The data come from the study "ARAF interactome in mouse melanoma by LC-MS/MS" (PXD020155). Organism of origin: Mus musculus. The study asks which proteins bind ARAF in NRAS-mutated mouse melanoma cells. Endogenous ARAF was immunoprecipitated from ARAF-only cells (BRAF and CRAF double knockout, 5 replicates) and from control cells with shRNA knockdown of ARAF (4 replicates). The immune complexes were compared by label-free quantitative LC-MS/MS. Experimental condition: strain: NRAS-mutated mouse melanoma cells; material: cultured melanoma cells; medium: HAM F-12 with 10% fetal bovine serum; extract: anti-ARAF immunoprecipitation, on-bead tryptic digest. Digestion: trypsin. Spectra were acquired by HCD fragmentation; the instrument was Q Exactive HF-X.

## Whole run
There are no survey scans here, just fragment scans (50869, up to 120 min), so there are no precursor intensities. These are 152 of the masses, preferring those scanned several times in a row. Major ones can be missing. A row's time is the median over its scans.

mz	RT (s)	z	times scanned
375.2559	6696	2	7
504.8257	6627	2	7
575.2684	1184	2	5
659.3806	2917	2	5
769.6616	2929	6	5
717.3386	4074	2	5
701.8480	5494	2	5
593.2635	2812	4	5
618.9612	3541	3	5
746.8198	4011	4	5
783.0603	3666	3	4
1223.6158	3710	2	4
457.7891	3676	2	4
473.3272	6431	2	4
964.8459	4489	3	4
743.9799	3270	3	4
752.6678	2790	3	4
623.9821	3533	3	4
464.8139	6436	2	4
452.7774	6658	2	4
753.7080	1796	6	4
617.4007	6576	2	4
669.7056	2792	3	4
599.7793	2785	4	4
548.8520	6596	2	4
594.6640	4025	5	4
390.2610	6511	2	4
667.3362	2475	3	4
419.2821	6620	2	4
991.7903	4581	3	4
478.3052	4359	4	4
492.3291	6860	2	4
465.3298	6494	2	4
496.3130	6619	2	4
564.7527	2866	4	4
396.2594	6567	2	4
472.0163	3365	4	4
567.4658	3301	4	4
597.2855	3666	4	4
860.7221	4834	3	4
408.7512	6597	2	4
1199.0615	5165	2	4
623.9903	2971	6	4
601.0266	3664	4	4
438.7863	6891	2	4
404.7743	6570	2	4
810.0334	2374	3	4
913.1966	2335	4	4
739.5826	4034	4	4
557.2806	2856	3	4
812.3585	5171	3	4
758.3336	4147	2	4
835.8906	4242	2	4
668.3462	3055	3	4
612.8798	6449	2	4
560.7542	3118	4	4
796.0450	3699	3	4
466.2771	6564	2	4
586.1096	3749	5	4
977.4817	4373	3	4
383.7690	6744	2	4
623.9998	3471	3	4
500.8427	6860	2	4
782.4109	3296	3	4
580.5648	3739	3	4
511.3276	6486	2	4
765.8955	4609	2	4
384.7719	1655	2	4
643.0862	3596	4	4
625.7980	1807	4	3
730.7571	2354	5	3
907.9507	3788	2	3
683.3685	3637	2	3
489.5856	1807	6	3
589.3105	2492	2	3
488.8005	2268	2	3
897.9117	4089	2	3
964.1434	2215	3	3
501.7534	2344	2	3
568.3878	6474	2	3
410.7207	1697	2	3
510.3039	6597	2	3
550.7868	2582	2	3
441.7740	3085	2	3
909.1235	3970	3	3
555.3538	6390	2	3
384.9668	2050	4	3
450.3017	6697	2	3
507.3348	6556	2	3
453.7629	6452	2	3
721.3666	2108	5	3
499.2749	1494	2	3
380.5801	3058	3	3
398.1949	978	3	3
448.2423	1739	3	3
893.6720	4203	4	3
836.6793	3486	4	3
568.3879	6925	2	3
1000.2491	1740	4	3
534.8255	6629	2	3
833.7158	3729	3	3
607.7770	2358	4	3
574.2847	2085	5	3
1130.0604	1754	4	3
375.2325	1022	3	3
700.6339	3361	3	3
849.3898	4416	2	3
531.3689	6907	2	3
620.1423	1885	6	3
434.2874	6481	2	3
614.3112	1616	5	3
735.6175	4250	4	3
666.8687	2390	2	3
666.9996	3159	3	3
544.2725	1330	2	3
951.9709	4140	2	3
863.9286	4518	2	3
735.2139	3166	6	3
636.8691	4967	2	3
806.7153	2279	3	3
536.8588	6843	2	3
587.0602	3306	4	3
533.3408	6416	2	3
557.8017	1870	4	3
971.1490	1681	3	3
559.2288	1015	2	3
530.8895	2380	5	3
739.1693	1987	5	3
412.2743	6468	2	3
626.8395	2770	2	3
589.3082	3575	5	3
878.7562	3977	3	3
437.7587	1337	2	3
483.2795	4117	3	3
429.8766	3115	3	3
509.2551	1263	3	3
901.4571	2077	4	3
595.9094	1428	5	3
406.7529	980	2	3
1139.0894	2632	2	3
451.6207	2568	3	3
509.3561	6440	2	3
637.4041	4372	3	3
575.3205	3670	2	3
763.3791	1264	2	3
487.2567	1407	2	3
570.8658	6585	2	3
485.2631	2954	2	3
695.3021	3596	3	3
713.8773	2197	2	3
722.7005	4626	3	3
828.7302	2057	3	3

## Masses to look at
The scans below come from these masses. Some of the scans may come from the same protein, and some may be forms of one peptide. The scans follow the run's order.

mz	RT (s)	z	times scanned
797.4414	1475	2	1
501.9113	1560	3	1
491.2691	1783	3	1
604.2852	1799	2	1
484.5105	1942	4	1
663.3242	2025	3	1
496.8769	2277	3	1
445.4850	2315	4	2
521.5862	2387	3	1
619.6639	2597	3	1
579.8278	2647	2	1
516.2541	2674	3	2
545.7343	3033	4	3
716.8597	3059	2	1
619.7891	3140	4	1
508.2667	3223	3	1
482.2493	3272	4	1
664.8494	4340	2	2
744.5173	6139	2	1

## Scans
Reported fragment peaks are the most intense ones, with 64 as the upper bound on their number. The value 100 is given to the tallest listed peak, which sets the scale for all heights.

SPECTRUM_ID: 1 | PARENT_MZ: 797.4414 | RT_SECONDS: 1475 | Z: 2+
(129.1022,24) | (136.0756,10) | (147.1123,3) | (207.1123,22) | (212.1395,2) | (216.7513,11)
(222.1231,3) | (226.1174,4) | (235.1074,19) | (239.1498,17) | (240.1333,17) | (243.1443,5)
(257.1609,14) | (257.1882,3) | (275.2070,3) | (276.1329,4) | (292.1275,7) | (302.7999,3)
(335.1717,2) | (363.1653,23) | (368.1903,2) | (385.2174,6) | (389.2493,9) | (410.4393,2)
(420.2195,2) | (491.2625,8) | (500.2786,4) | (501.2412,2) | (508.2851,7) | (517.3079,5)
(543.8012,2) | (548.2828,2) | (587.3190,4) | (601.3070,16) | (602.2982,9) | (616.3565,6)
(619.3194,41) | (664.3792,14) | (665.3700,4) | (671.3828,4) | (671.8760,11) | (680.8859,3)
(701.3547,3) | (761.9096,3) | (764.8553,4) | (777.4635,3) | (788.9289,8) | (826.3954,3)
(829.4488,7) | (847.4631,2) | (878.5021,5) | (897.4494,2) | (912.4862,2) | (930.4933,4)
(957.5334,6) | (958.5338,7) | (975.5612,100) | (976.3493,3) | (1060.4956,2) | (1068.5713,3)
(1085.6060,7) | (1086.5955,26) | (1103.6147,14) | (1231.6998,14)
Assignments: 147.1123 y1 +K | 275.2070 y2 +K | 389.2493 y3 +N | 517.3079 y4 +Q | 664.3792 y5 +F | 777.4635 y6 +I | 878.5021 y7 +T | 975.5612 y8 +P | 1103.6147 y9 +Q | 1231.6998 y10 +K | 616.3565 y10²⁺ | 761.9096 y12²⁺ +YQ | 235.1074 b2 +AY | 363.1653 b3 +Q | 491.2625 b4 +K | 619.3194 b5 +Q | 930.4933 b8 +PTI | 129.1022 y1-H2O | 500.2786 y4-NH3 | 957.5334 y8-H2O | 958.5338 y8-NH3 | 1085.6060 y9-H2O | 1086.5955 y9-NH3 | 543.8012 y9-NH3²⁺ | 671.3828 y11-H2O²⁺ | 671.8760 y11-NH3²⁺ | 601.3070 b5-H2O | 602.2982 b5-NH3 | 912.4862 b8-H2O | 207.1123 a2 | 335.1717 a3 | 788.9289 p-NH3²⁺ | 226.1174 internal QP | 243.1443 internal NK | 257.1609 internal QK | 276.1329 internal FQ | 292.1275 internal YQ | 385.2174 internal QKQ | 548.2828 internal YQKQ | 587.3190 internal PTIFQ | 701.3547 internal PTIFQN | 136.0756 Y immonium
Putative peptide: AYQKQPTIFQNKK
Posterior probability: 0.99

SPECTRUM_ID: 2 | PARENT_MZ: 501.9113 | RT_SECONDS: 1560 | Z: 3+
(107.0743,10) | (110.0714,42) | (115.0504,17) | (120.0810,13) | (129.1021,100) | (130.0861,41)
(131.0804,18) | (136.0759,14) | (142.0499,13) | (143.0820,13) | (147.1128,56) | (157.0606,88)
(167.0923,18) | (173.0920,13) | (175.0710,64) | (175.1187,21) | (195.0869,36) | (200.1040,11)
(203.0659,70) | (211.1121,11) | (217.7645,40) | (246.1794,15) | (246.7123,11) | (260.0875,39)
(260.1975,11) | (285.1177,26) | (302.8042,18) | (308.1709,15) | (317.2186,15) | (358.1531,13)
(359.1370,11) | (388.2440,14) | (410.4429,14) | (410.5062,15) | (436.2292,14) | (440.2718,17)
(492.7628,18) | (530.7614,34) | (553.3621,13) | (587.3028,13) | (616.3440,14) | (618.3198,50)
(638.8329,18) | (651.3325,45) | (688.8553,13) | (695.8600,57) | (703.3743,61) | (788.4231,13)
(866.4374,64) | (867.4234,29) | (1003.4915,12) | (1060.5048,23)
Assignments: 147.1128 y1 +K | 246.1794 y2 +V | 317.2186 y3 +A | 616.3440 y7 | 703.3743 y8 +S | 866.4374 y9 +Y | 1003.4915 y10 +H | 1060.5048 y11 +G | 530.7614 y11²⁺ | 587.3028 y12²⁺ +I | 651.3325 y14²⁺ +GA | 203.0659 b2 +SD | 260.0875 b3 +G | 129.1021 y1-H2O | 130.0861 y1-NH3 | 175.0710 a2 | 115.0504 internal GG | 167.0923 internal GH-CO | 195.0869 internal GH | 200.1040 internal QA | 308.1709 internal IGH | 358.1531 internal GHY | 110.0714 H immonium | 136.0759 Y immonium
Putative peptide: SDGAIGHYSGGGQAVK
Posterior probability: 0.99

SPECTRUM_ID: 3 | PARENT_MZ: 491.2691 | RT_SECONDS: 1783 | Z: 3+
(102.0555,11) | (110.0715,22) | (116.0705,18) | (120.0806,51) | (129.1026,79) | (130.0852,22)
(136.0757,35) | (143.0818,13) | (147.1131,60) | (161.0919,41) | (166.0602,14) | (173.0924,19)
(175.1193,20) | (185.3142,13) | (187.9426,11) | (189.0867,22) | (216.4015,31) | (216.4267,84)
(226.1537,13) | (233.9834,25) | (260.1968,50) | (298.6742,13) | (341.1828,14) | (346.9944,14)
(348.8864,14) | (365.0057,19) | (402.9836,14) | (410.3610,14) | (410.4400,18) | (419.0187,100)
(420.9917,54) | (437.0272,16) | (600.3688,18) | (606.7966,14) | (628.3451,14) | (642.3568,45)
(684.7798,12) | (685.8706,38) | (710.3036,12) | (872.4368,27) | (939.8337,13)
Assignments: 147.1131 y1 +K | 260.1968 y2 +I | 600.3688 y5 +PKD | 642.3568 y11²⁺ | 685.8706 y12²⁺ +S | 189.0867 b2 +TS | 872.4368 b8 | 606.7966 b11²⁺ +PKD | 129.1026 y1-H2O | 130.0852 y1-NH3 | 341.1828 b4-H2O | 161.0919 a2 | 102.0555 E immonium
Putative peptide: TSGLRPMEPKDIK
Posterior probability: 0.90

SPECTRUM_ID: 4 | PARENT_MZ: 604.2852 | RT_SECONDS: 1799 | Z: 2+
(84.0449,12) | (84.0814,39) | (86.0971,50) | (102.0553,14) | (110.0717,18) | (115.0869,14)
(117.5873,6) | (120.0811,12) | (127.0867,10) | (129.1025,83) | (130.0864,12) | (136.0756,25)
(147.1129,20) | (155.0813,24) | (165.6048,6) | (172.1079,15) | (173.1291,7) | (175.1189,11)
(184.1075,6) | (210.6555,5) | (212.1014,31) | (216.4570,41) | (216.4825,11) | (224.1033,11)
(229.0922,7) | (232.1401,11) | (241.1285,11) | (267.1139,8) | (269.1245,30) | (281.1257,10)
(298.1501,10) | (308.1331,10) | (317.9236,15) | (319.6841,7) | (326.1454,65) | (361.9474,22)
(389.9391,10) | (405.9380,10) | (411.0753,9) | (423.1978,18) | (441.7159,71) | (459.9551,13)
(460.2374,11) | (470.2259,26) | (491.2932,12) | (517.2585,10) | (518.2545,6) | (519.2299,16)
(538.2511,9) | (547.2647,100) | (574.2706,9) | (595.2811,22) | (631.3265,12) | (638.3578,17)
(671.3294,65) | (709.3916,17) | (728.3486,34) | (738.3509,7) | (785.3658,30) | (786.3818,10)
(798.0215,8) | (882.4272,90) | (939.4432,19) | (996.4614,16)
Assignments: 175.1189 y1 +R | 232.1401 y2 +G | 460.2374 y4 +PM | 517.2585 y5 +G | 574.2706 y6 +G | 671.3294 y7 +P | 728.3486 y8 +G | 785.3658 y9 +G | 882.4272 y10 +P | 441.7159 y10²⁺ | 939.4432 y11 +G | 470.2259 y11²⁺ | 996.4614 y12 +G | 547.2647 y13²⁺ +P | 212.1014 b3 +GGP | 269.1245 b4 +G | 326.1454 b5 +G | 423.1978 b6 +P | 308.1331 b5-H2O | 519.2299 b8-H2O | 184.1075 a3 | 241.1285 a4 | 298.1501 a5 | 595.2811 p-H2O²⁺ | 127.0867 internal GP-CO | 155.0813 internal GP
Putative peptide: GGPGGPGGPGGPMGR
Posterior probability: 0.99

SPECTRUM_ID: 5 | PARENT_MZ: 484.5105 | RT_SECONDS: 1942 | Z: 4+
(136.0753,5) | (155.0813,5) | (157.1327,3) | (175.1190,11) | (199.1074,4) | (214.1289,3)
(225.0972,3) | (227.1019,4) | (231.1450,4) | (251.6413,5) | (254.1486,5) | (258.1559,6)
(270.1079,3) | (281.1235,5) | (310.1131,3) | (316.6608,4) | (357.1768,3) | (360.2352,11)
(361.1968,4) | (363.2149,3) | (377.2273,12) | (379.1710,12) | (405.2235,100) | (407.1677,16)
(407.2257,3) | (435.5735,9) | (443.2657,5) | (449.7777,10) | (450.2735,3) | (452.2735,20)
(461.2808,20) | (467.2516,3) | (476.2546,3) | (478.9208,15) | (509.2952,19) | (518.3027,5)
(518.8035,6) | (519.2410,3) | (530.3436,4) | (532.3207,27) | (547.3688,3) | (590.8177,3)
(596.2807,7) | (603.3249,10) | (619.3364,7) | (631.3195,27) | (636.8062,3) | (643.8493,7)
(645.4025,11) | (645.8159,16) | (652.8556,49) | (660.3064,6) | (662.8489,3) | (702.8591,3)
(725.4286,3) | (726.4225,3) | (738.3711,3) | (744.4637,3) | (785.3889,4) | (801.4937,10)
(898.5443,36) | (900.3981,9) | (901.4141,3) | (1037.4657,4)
Assignments: 175.1190 y1 +R | 360.2352 y3 +GK | 461.2808 y4 +T | 231.1450 y4²⁺ | 532.3207 y5 +A | 645.4025 y6 +L | 744.4637 y7 +V | 801.4937 y8 +G | 898.5443 y9 +P | 449.7777 y9²⁺ | 518.3027 y10²⁺ +H | 652.8556 y13²⁺ +PGD | 435.5735 y13³⁺ | 258.1559 b2 +RT | 405.2235 b3 +F | 251.6413 b4²⁺ +P | 631.3195 b5 +E | 785.3889 b7 +PG | 519.2410 b9²⁺ +DH | 596.2807 b11²⁺ +PG | 645.8159 b12²⁺ +V | 509.2952 y10-H2O²⁺ | 643.8493 y13-H2O²⁺ | 636.8062 b12-H2O²⁺ | 377.2273 a3 | 603.3249 a5 | 155.0813 internal PG | 199.1074 internal PE-CO | 227.1019 internal PE | 254.1486 internal PGV | 270.1079 internal PGD | 310.1131 internal GDH | 407.1677 internal PGDH | 518.8035 y10²⁺ iso1
Putative peptide: RTFPEPGDHPGVLATGKR
Posterior probability: 0.99

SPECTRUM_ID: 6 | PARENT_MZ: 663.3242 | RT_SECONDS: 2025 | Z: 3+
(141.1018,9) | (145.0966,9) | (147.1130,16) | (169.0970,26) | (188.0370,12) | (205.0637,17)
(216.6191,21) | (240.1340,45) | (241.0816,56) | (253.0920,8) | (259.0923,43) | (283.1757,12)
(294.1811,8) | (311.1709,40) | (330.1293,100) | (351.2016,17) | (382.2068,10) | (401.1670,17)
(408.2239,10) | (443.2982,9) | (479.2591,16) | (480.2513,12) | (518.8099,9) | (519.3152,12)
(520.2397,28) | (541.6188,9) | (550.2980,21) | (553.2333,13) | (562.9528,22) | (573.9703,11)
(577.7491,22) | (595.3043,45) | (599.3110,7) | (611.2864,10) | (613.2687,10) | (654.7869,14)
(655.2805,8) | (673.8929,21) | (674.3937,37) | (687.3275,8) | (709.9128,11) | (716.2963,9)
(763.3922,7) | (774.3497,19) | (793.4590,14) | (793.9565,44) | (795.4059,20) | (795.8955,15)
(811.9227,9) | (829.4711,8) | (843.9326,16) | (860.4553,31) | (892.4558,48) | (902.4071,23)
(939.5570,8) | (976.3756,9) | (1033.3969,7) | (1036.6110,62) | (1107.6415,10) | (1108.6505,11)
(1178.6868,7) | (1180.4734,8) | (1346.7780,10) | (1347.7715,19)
Assignments: 687.3275 y7 | 795.4059 y18²⁺ | 843.9326 y19²⁺ +P | 892.4558 y20²⁺ +P | 595.3043 y20³⁺ | 205.0637 b2 +GM(+15.99) | 860.4553 y20-CH4SO²⁺
Putative peptide: GM(+15.99)PPPLRGGPGGPGGPGGPM(+15.99)GR
Posterior probability: 0.60
Alternative assignments: another sequence or form [0.40]

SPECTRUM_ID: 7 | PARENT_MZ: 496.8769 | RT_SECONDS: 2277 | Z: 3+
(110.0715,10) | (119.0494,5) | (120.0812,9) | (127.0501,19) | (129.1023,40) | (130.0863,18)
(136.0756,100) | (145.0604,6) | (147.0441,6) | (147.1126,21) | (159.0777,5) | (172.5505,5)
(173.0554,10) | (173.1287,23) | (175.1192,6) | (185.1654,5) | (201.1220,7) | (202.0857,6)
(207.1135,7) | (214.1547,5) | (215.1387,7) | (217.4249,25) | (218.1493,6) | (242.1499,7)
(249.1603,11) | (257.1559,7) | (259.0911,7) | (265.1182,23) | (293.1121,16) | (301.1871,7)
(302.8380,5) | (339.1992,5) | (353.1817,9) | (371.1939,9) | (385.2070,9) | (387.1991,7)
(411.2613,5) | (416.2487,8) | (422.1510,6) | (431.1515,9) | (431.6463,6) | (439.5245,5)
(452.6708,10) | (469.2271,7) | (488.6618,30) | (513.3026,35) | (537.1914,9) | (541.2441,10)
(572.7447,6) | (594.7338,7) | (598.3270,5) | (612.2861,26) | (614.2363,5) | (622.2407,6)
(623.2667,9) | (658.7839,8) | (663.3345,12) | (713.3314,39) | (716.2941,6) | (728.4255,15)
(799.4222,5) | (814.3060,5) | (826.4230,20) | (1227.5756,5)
Assignments: 147.1126 y1 +K | 218.1493 y2 +A | 416.2487 y4 +PT | 513.3026 y5 +P | 257.1559 y5²⁺ | 572.7447 y10²⁺ | 623.2667 y11²⁺ +T | 658.7839 y12²⁺ +A | 439.5245 y12³⁺ | 716.2941 y13²⁺ +D | 173.0554 b2 +GD | 129.1023 y1-H2O | 130.0863 y1-NH3 | 201.1220 y2-NH3 | 301.1871 y3-H2O | 145.0604 a2 | 136.0756 Y immonium
Putative peptide: GDATVSYEDPPTAK, carrying a calcium ion in place of two protons (+37.947 Da) at an undetermined site
Posterior probability: 0.90

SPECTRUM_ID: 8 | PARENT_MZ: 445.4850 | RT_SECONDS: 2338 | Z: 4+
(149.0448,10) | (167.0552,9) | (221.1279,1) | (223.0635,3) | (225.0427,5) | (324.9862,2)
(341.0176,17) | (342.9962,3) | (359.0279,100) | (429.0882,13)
Assignments: 221.1279 a2
Putative peptide: TFPEPGDHPGVLATGKR
Posterior probability: 0.60
Alternative assignments: another sequence or form [0.40]

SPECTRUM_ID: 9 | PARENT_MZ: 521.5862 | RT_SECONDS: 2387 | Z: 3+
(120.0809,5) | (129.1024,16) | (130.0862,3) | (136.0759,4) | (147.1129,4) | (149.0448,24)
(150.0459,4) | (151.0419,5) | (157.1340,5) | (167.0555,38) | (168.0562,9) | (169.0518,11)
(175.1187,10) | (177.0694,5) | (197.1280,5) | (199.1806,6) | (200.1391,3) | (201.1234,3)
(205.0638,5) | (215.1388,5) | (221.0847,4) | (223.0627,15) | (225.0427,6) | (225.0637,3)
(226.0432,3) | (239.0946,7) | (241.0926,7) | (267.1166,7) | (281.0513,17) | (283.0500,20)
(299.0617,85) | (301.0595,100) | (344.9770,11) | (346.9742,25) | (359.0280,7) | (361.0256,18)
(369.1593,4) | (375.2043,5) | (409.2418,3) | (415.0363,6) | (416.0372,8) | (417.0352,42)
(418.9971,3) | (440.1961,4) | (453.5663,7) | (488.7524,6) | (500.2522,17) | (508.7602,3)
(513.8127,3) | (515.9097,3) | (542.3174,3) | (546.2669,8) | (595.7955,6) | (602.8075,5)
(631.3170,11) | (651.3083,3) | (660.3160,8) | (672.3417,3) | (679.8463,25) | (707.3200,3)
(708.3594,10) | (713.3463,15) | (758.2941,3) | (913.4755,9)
Assignments: 175.1187 y1 +R | 707.3200 y7 | 488.7524 y9²⁺ +RI | 546.2669 y10²⁺ +D | 602.8075 y11²⁺ +I | 631.3170 y12²⁺ +G | 679.8463 y13²⁺ +P | 453.5663 y13³⁺ | 708.3594 y14²⁺ +G | 205.0638 b2 +M(+15.99)G | 177.0694 a2 | 500.2522 p-CH4SO³⁺ | 515.9097 p-NH3³⁺
Putative peptide: M(+15.99)GPGIDRISGAGMER
Posterior probability: 0.90

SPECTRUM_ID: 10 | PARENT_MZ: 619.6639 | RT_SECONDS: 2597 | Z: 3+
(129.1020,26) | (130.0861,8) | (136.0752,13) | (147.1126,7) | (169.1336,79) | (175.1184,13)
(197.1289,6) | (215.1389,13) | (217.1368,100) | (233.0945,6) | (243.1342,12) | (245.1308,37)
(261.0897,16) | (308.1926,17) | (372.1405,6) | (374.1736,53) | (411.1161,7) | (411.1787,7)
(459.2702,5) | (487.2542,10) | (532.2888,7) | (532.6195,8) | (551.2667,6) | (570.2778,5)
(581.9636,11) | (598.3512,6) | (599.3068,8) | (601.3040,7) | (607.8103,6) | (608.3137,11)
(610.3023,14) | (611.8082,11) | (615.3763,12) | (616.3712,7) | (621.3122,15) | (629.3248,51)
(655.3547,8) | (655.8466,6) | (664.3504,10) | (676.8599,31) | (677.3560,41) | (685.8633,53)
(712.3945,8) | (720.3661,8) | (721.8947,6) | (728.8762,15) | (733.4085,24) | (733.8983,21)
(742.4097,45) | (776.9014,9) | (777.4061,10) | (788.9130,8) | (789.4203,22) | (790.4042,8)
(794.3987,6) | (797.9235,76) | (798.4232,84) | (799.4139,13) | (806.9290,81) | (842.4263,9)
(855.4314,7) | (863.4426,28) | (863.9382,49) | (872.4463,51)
Assignments: 175.1184 y1 +R | 615.3763 y4 +RRQ | 308.1926 y4²⁺ | 629.3248 y10²⁺ | 685.8633 y11²⁺ +L | 742.4097 y12²⁺ +L | 806.9290 y13²⁺ +E | 872.4463 y14²⁺ +M | 581.9636 y14³⁺ | 245.1308 b2 +IM | 374.1736 b3 +E | 487.2542 b4 +L | 598.3512 y4-NH3 | 712.3945 y5-H2O | 676.8599 y11-H2O²⁺ | 677.3560 y11-NH3²⁺ | 733.4085 y12-H2O²⁺ | 733.8983 y12-NH3²⁺ | 797.9235 y13-H2O²⁺ | 863.4426 y14-H2O²⁺ | 863.9382 y14-NH3²⁺ | 217.1368 a2 | 215.1389 internal EL-CO | 233.0945 internal ME-CO | 243.1342 internal EL | 261.0897 internal ME | 798.4232 y13-H2O²⁺ iso1
Putative peptide: IMELLGQNEVDRRQR
Posterior probability: 0.99

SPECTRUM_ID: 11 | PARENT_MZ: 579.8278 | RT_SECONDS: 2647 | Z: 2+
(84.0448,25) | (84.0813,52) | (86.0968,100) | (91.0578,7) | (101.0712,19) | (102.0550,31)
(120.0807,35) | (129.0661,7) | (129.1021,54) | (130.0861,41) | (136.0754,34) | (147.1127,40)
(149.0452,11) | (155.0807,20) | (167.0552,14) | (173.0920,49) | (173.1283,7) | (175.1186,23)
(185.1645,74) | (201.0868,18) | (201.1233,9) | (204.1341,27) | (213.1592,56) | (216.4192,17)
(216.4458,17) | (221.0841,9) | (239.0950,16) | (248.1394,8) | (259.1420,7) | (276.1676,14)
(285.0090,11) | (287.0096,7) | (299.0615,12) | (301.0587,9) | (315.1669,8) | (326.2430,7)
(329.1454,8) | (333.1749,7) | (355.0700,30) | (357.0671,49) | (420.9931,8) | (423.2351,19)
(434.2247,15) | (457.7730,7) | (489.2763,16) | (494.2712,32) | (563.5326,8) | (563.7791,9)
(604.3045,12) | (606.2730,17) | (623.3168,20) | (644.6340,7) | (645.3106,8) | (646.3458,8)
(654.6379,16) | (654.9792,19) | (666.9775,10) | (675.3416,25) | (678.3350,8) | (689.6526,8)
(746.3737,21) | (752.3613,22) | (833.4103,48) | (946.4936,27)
Assignments: 175.1186 y1 +R | 489.2763 y4 +SQV | 604.3045 y5 +D | 675.3416 y6 +A | 746.3737 y7 +A | 833.4103 y8 +S | 946.4936 y9 +I | 213.1592 b2 +LV | 326.2430 b3 +I | 185.1645 a2 | 315.1669 internal SQV | 84.0448 Q-NH3 immonium | 86.0968 L/I immonium | 101.0712 Q immonium
Putative peptide: LVISAADSQVR
Posterior probability: 0.99

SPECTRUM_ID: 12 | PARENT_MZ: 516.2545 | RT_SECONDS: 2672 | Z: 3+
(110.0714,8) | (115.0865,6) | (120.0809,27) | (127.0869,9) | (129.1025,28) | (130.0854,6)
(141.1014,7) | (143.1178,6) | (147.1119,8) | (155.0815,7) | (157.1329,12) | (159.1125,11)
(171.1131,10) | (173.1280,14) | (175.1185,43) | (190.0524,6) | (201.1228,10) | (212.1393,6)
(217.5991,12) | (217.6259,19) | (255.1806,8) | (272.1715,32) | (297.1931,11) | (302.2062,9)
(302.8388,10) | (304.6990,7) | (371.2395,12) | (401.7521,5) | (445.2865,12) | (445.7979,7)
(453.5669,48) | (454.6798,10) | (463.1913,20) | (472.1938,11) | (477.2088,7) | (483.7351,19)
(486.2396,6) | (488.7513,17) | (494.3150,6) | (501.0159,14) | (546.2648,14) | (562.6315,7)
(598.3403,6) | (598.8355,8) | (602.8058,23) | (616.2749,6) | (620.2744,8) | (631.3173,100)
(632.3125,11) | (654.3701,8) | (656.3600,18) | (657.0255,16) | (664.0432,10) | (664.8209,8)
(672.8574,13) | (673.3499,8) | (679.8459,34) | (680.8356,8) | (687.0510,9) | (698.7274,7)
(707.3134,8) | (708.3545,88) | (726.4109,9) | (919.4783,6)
Compared with scan 9, this peptide measures about 16.00 Da lighter. The peaks in common include scan 9's y7, y9²⁺, y10²⁺, y11²⁺, y12²⁺, y13²⁺, y13³⁺ and y14²⁺.
Assignments: 175.1185 y1 +R | 620.2744 y6 | 707.3134 y7 +S | 488.7513 y9²⁺ +RI | 546.2648 y10²⁺ +D | 602.8058 y11²⁺ +I | 631.3173 y12²⁺ +G | 679.8459 y13²⁺ +P | 453.5669 y13³⁺ | 708.3545 y14²⁺ +G
Putative peptide: MGPGIDRISGAGMER
Posterior probability: 0.99

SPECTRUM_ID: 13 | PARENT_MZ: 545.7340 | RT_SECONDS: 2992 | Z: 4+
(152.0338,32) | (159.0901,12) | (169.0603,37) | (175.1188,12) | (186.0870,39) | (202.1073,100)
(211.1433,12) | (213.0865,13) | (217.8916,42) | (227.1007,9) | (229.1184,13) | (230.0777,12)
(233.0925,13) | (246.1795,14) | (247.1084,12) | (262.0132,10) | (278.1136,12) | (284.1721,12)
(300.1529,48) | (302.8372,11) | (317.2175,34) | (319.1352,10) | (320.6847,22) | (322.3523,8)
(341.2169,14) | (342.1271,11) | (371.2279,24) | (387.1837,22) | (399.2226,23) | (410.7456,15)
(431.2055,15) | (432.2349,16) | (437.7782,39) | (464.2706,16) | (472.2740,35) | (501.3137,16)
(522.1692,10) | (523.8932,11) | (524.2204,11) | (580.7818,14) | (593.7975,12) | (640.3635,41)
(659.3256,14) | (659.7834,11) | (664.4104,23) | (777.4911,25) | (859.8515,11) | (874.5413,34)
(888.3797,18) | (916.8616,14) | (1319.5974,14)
Assignments: 284.1721 y2 +HK | 431.2055 y3 +M(+15.99) | 659.3256 y5 +DL | 387.1837 y6²⁺ +N | 888.3797 y7 +D | 659.7834 y11²⁺ | 524.2204 y13³⁺ +DH | 186.0870 b2 +GQ | 169.0603 b2-NH3
Putative peptide: GQYNFDHPDAFDNDLM(+15.99)HK
Posterior probability: 0.90

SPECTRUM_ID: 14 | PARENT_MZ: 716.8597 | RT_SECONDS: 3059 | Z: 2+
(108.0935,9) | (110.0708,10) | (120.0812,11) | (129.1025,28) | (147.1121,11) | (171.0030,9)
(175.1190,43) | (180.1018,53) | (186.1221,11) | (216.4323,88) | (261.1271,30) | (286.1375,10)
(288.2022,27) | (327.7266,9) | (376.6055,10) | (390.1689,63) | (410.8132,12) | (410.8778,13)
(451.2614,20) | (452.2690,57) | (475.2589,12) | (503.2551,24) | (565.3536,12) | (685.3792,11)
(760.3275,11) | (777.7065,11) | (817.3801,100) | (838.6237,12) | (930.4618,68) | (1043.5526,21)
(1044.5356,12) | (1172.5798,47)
Assignments: 175.1190 y1 +R | 817.3801 y7 | 930.4618 y8 +L | 1043.5526 y9 +L | 1172.5798 y10 +E | 261.1271 b2 +IM(+15.99) | 390.1689 b3 +E | 503.2551 b4 +L | 475.2589 a4
Putative peptide: IM(+15.99)ELLGQNEVDR
Posterior probability: 0.90

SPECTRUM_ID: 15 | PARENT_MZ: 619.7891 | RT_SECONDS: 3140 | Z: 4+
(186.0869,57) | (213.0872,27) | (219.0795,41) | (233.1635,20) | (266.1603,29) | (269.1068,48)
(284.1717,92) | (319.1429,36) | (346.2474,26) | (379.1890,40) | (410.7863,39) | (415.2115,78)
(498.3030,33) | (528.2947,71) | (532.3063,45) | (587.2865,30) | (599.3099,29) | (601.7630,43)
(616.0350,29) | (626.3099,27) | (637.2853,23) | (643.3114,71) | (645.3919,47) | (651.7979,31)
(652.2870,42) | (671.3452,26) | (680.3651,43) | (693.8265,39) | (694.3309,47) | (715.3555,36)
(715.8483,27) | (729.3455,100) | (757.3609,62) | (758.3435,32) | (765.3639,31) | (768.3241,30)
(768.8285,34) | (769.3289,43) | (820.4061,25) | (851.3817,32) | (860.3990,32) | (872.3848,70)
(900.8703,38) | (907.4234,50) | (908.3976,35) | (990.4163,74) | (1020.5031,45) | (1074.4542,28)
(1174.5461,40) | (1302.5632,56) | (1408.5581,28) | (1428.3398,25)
Assignments: 284.1717 y2 +HK | 415.2115 y3 +M | 528.2947 y4 +L | 643.3114 y5 +D | 757.3609 y6 +N | 379.1890 y6²⁺ | 872.3848 y7 +D | 1302.5632 y11 | 651.7979 y11²⁺ | 851.3817 y14²⁺ +FDH | 908.3976 y15²⁺ +N | 498.3030 b5 | 1174.5461 b10 | 693.8265 b12²⁺ +PD | 729.3455 b13²⁺ +A | 860.3990 b15²⁺ +FD | 266.1603 y2-H2O | 768.8285 y13-H2O²⁺ | 769.3289 y13-NH3²⁺ | 186.0869 internal GQ | 213.0872 internal PD | 269.1068 internal MH | 694.3309 b12²⁺ iso1
Putative peptide: ALKGQYNFDHPDAFDNDLMHK
Posterior probability: 0.99

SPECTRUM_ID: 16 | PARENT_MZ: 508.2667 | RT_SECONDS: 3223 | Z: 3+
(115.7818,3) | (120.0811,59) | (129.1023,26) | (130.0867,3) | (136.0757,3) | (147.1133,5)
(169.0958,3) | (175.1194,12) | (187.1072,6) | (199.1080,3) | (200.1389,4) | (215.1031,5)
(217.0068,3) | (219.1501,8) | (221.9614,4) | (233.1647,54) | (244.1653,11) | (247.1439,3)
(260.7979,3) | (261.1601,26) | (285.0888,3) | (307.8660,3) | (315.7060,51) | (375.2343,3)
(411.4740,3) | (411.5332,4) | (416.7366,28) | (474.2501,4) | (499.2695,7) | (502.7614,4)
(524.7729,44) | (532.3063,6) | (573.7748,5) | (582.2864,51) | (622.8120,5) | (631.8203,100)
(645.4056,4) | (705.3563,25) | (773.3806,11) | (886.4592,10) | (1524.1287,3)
Assignments: 175.1194 y1 +R | 375.2343 y3 +LS | 315.7060 y5²⁺ +VR | 416.7366 y7²⁺ +SD | 474.2501 y8²⁺ +D | 524.7729 y9²⁺ +T | 582.2864 y10²⁺ +D | 631.8203 y11²⁺ +V | 705.3563 y12²⁺ +F | 261.1601 b2 +LF | 573.7748 y10-NH3²⁺ | 622.8120 b11-NH3²⁺ | 233.1647 a2 | 187.1072 internal VD-CO | 215.1031 internal VD | 219.1501 internal FV-CO | 247.1439 internal FV | 120.0811 F immonium
Putative peptide: LFVDTDSDVRLSR
Posterior probability: 0.99

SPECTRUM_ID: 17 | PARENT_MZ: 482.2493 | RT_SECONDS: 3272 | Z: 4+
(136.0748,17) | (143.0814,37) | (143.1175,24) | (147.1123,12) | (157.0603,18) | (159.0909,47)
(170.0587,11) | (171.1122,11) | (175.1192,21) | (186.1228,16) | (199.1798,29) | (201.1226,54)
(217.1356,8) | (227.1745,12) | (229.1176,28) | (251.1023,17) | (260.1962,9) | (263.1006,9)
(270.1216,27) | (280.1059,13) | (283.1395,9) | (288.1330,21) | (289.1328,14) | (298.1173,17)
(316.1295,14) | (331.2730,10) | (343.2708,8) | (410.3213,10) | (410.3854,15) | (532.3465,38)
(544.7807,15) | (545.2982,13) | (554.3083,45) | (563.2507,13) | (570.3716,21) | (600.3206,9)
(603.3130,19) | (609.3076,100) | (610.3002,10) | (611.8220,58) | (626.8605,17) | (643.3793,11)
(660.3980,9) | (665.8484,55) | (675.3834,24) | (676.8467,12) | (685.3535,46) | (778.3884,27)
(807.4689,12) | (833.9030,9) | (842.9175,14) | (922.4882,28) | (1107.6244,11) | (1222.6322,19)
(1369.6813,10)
Assignments: 147.1123 y1 +K | 260.1962 y2 +L | 532.3465 y5 +GSK | 660.3980 y6 +Q | 807.4689 y7 +F | 922.4882 y8 +D | 1107.6244 y10 +GK | 554.3083 y10²⁺ | 1222.6322 y11 +D | 611.8220 y11²⁺ | 685.3535 y12²⁺ +F | 778.3884 y13²⁺ +W | 842.9175 y14²⁺ +E | 143.0814 b2 +AA | 833.9030 b15²⁺ | 643.3793 y6-NH3 | 545.2982 y10-H2O²⁺ | 603.3130 y11-NH3²⁺ | 676.8467 y12-NH3²⁺ | 143.1175 internal AV-CO | 171.1122 internal AV | 186.1228 internal GK | 201.1226 internal VE-CO | 229.1176 internal VE | 263.1006 internal FD | 288.1330 internal EW-CO | 298.1173 internal EW-H2O | 316.1295 internal EW | 159.0909 W immonium
Putative peptide: AAVEWFDGKDFQGSKLK
Posterior probability: 0.99

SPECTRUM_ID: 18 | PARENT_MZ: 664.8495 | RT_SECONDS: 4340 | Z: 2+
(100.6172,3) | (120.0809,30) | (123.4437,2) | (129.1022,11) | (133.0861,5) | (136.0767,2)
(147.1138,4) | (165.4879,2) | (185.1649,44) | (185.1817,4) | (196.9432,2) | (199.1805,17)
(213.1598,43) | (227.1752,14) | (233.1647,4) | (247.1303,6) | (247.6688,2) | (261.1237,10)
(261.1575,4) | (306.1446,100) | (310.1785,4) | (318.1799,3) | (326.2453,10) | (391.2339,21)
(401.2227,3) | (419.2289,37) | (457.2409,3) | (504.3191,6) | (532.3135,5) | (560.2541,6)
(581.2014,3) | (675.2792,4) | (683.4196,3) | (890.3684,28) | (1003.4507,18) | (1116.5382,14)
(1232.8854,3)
Assignments: 147.1138 y1 +K | 310.1785 y2 +Y | 457.2409 y3 +F | 560.2541 y4 +C | 675.2792 y5 +D | 890.3684 y7 +SQ | 1003.4507 y8 +L | 1116.5382 y9 +I | 213.1598 b2 +LV | 326.2453 b3 +I | 129.1022 y1-H2O | 185.1649 a2 | 199.1805 internal IL-CO | 227.1752 internal IL | 120.0809 F immonium | 136.0767 Y immonium
Putative peptide: LVILSQDCFYK
Posterior probability: 0.99

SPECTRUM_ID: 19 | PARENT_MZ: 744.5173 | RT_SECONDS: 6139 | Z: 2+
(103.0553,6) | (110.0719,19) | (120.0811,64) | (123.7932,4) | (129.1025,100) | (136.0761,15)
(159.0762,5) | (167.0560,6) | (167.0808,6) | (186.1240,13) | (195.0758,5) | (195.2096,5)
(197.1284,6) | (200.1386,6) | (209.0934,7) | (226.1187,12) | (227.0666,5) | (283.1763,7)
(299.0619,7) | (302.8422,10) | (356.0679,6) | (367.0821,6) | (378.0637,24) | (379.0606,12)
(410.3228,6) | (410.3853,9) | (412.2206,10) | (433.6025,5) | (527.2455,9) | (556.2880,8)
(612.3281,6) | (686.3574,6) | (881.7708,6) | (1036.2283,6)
Assignments: no ion series assigned
Putative peptide: no reliable match

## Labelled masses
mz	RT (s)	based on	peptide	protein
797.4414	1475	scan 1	AYQKQPTIFQNKK	Rps11
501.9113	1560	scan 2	SDGAIGHYSGGGQAVK	Mgmt
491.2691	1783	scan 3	TSGLRPMEPKDIK	Nmt2
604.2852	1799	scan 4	GGPGGPGGPGGPMGR	Ewsr1
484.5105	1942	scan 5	RTFPEPGDHPGVLATGKR	Uck1
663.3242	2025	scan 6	GM(+15.99)PPPLRGGPGGPGGPGGPM(+15.99)GR (uncertain)	Ewsr1, if the peptide is right
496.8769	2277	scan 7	GDATVSYEDPPTAK + a calcium ion in place of two protons (+37.947 Da) (site open)	Ewsr1
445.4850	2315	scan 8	TFPEPGDHPGVLATGKR (uncertain)	Uck1, if the peptide is right
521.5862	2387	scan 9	M(+15.99)GPGIDRISGAGMER	Hnrnpm
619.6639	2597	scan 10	IMELLGQNEVDRRQR	Uck1
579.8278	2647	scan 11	LVISAADSQVR	Med13
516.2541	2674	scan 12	MGPGIDRISGAGMER	Hnrnpm
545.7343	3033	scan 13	GQYNFDHPDAFDNDLM(+15.99)HK	Uck1
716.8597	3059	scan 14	IM(+15.99)ELLGQNEVDR	Uck1
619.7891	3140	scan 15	ALKGQYNFDHPDAFDNDLMHK	Uck1
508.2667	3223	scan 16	LFVDTDSDVRLSR	Uck1
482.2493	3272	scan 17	AAVEWFDGKDFQGSKLK	Ewsr1
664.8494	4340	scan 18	LVILSQDCFYK	Uck1
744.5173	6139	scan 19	unlabelled	-

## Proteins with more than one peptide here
- Scans 4, 7 and 17: 3 peptides of RNA-binding protein EWS (Ewsr1, Q61545). These scans cover residues 410-440 and 471-485 of its 655 residues. Scan 6 may belong here too.
- Scans 5, 10, 13, 14, 15, 16 and 18: 7 peptides of Uridine-cytidine kinase 1 (Uck1, P52623). These scans cover residues 43-57, 59-69, 79-99, 156-168 and 250-267 of its 277 residues. Scan 8 may belong here too.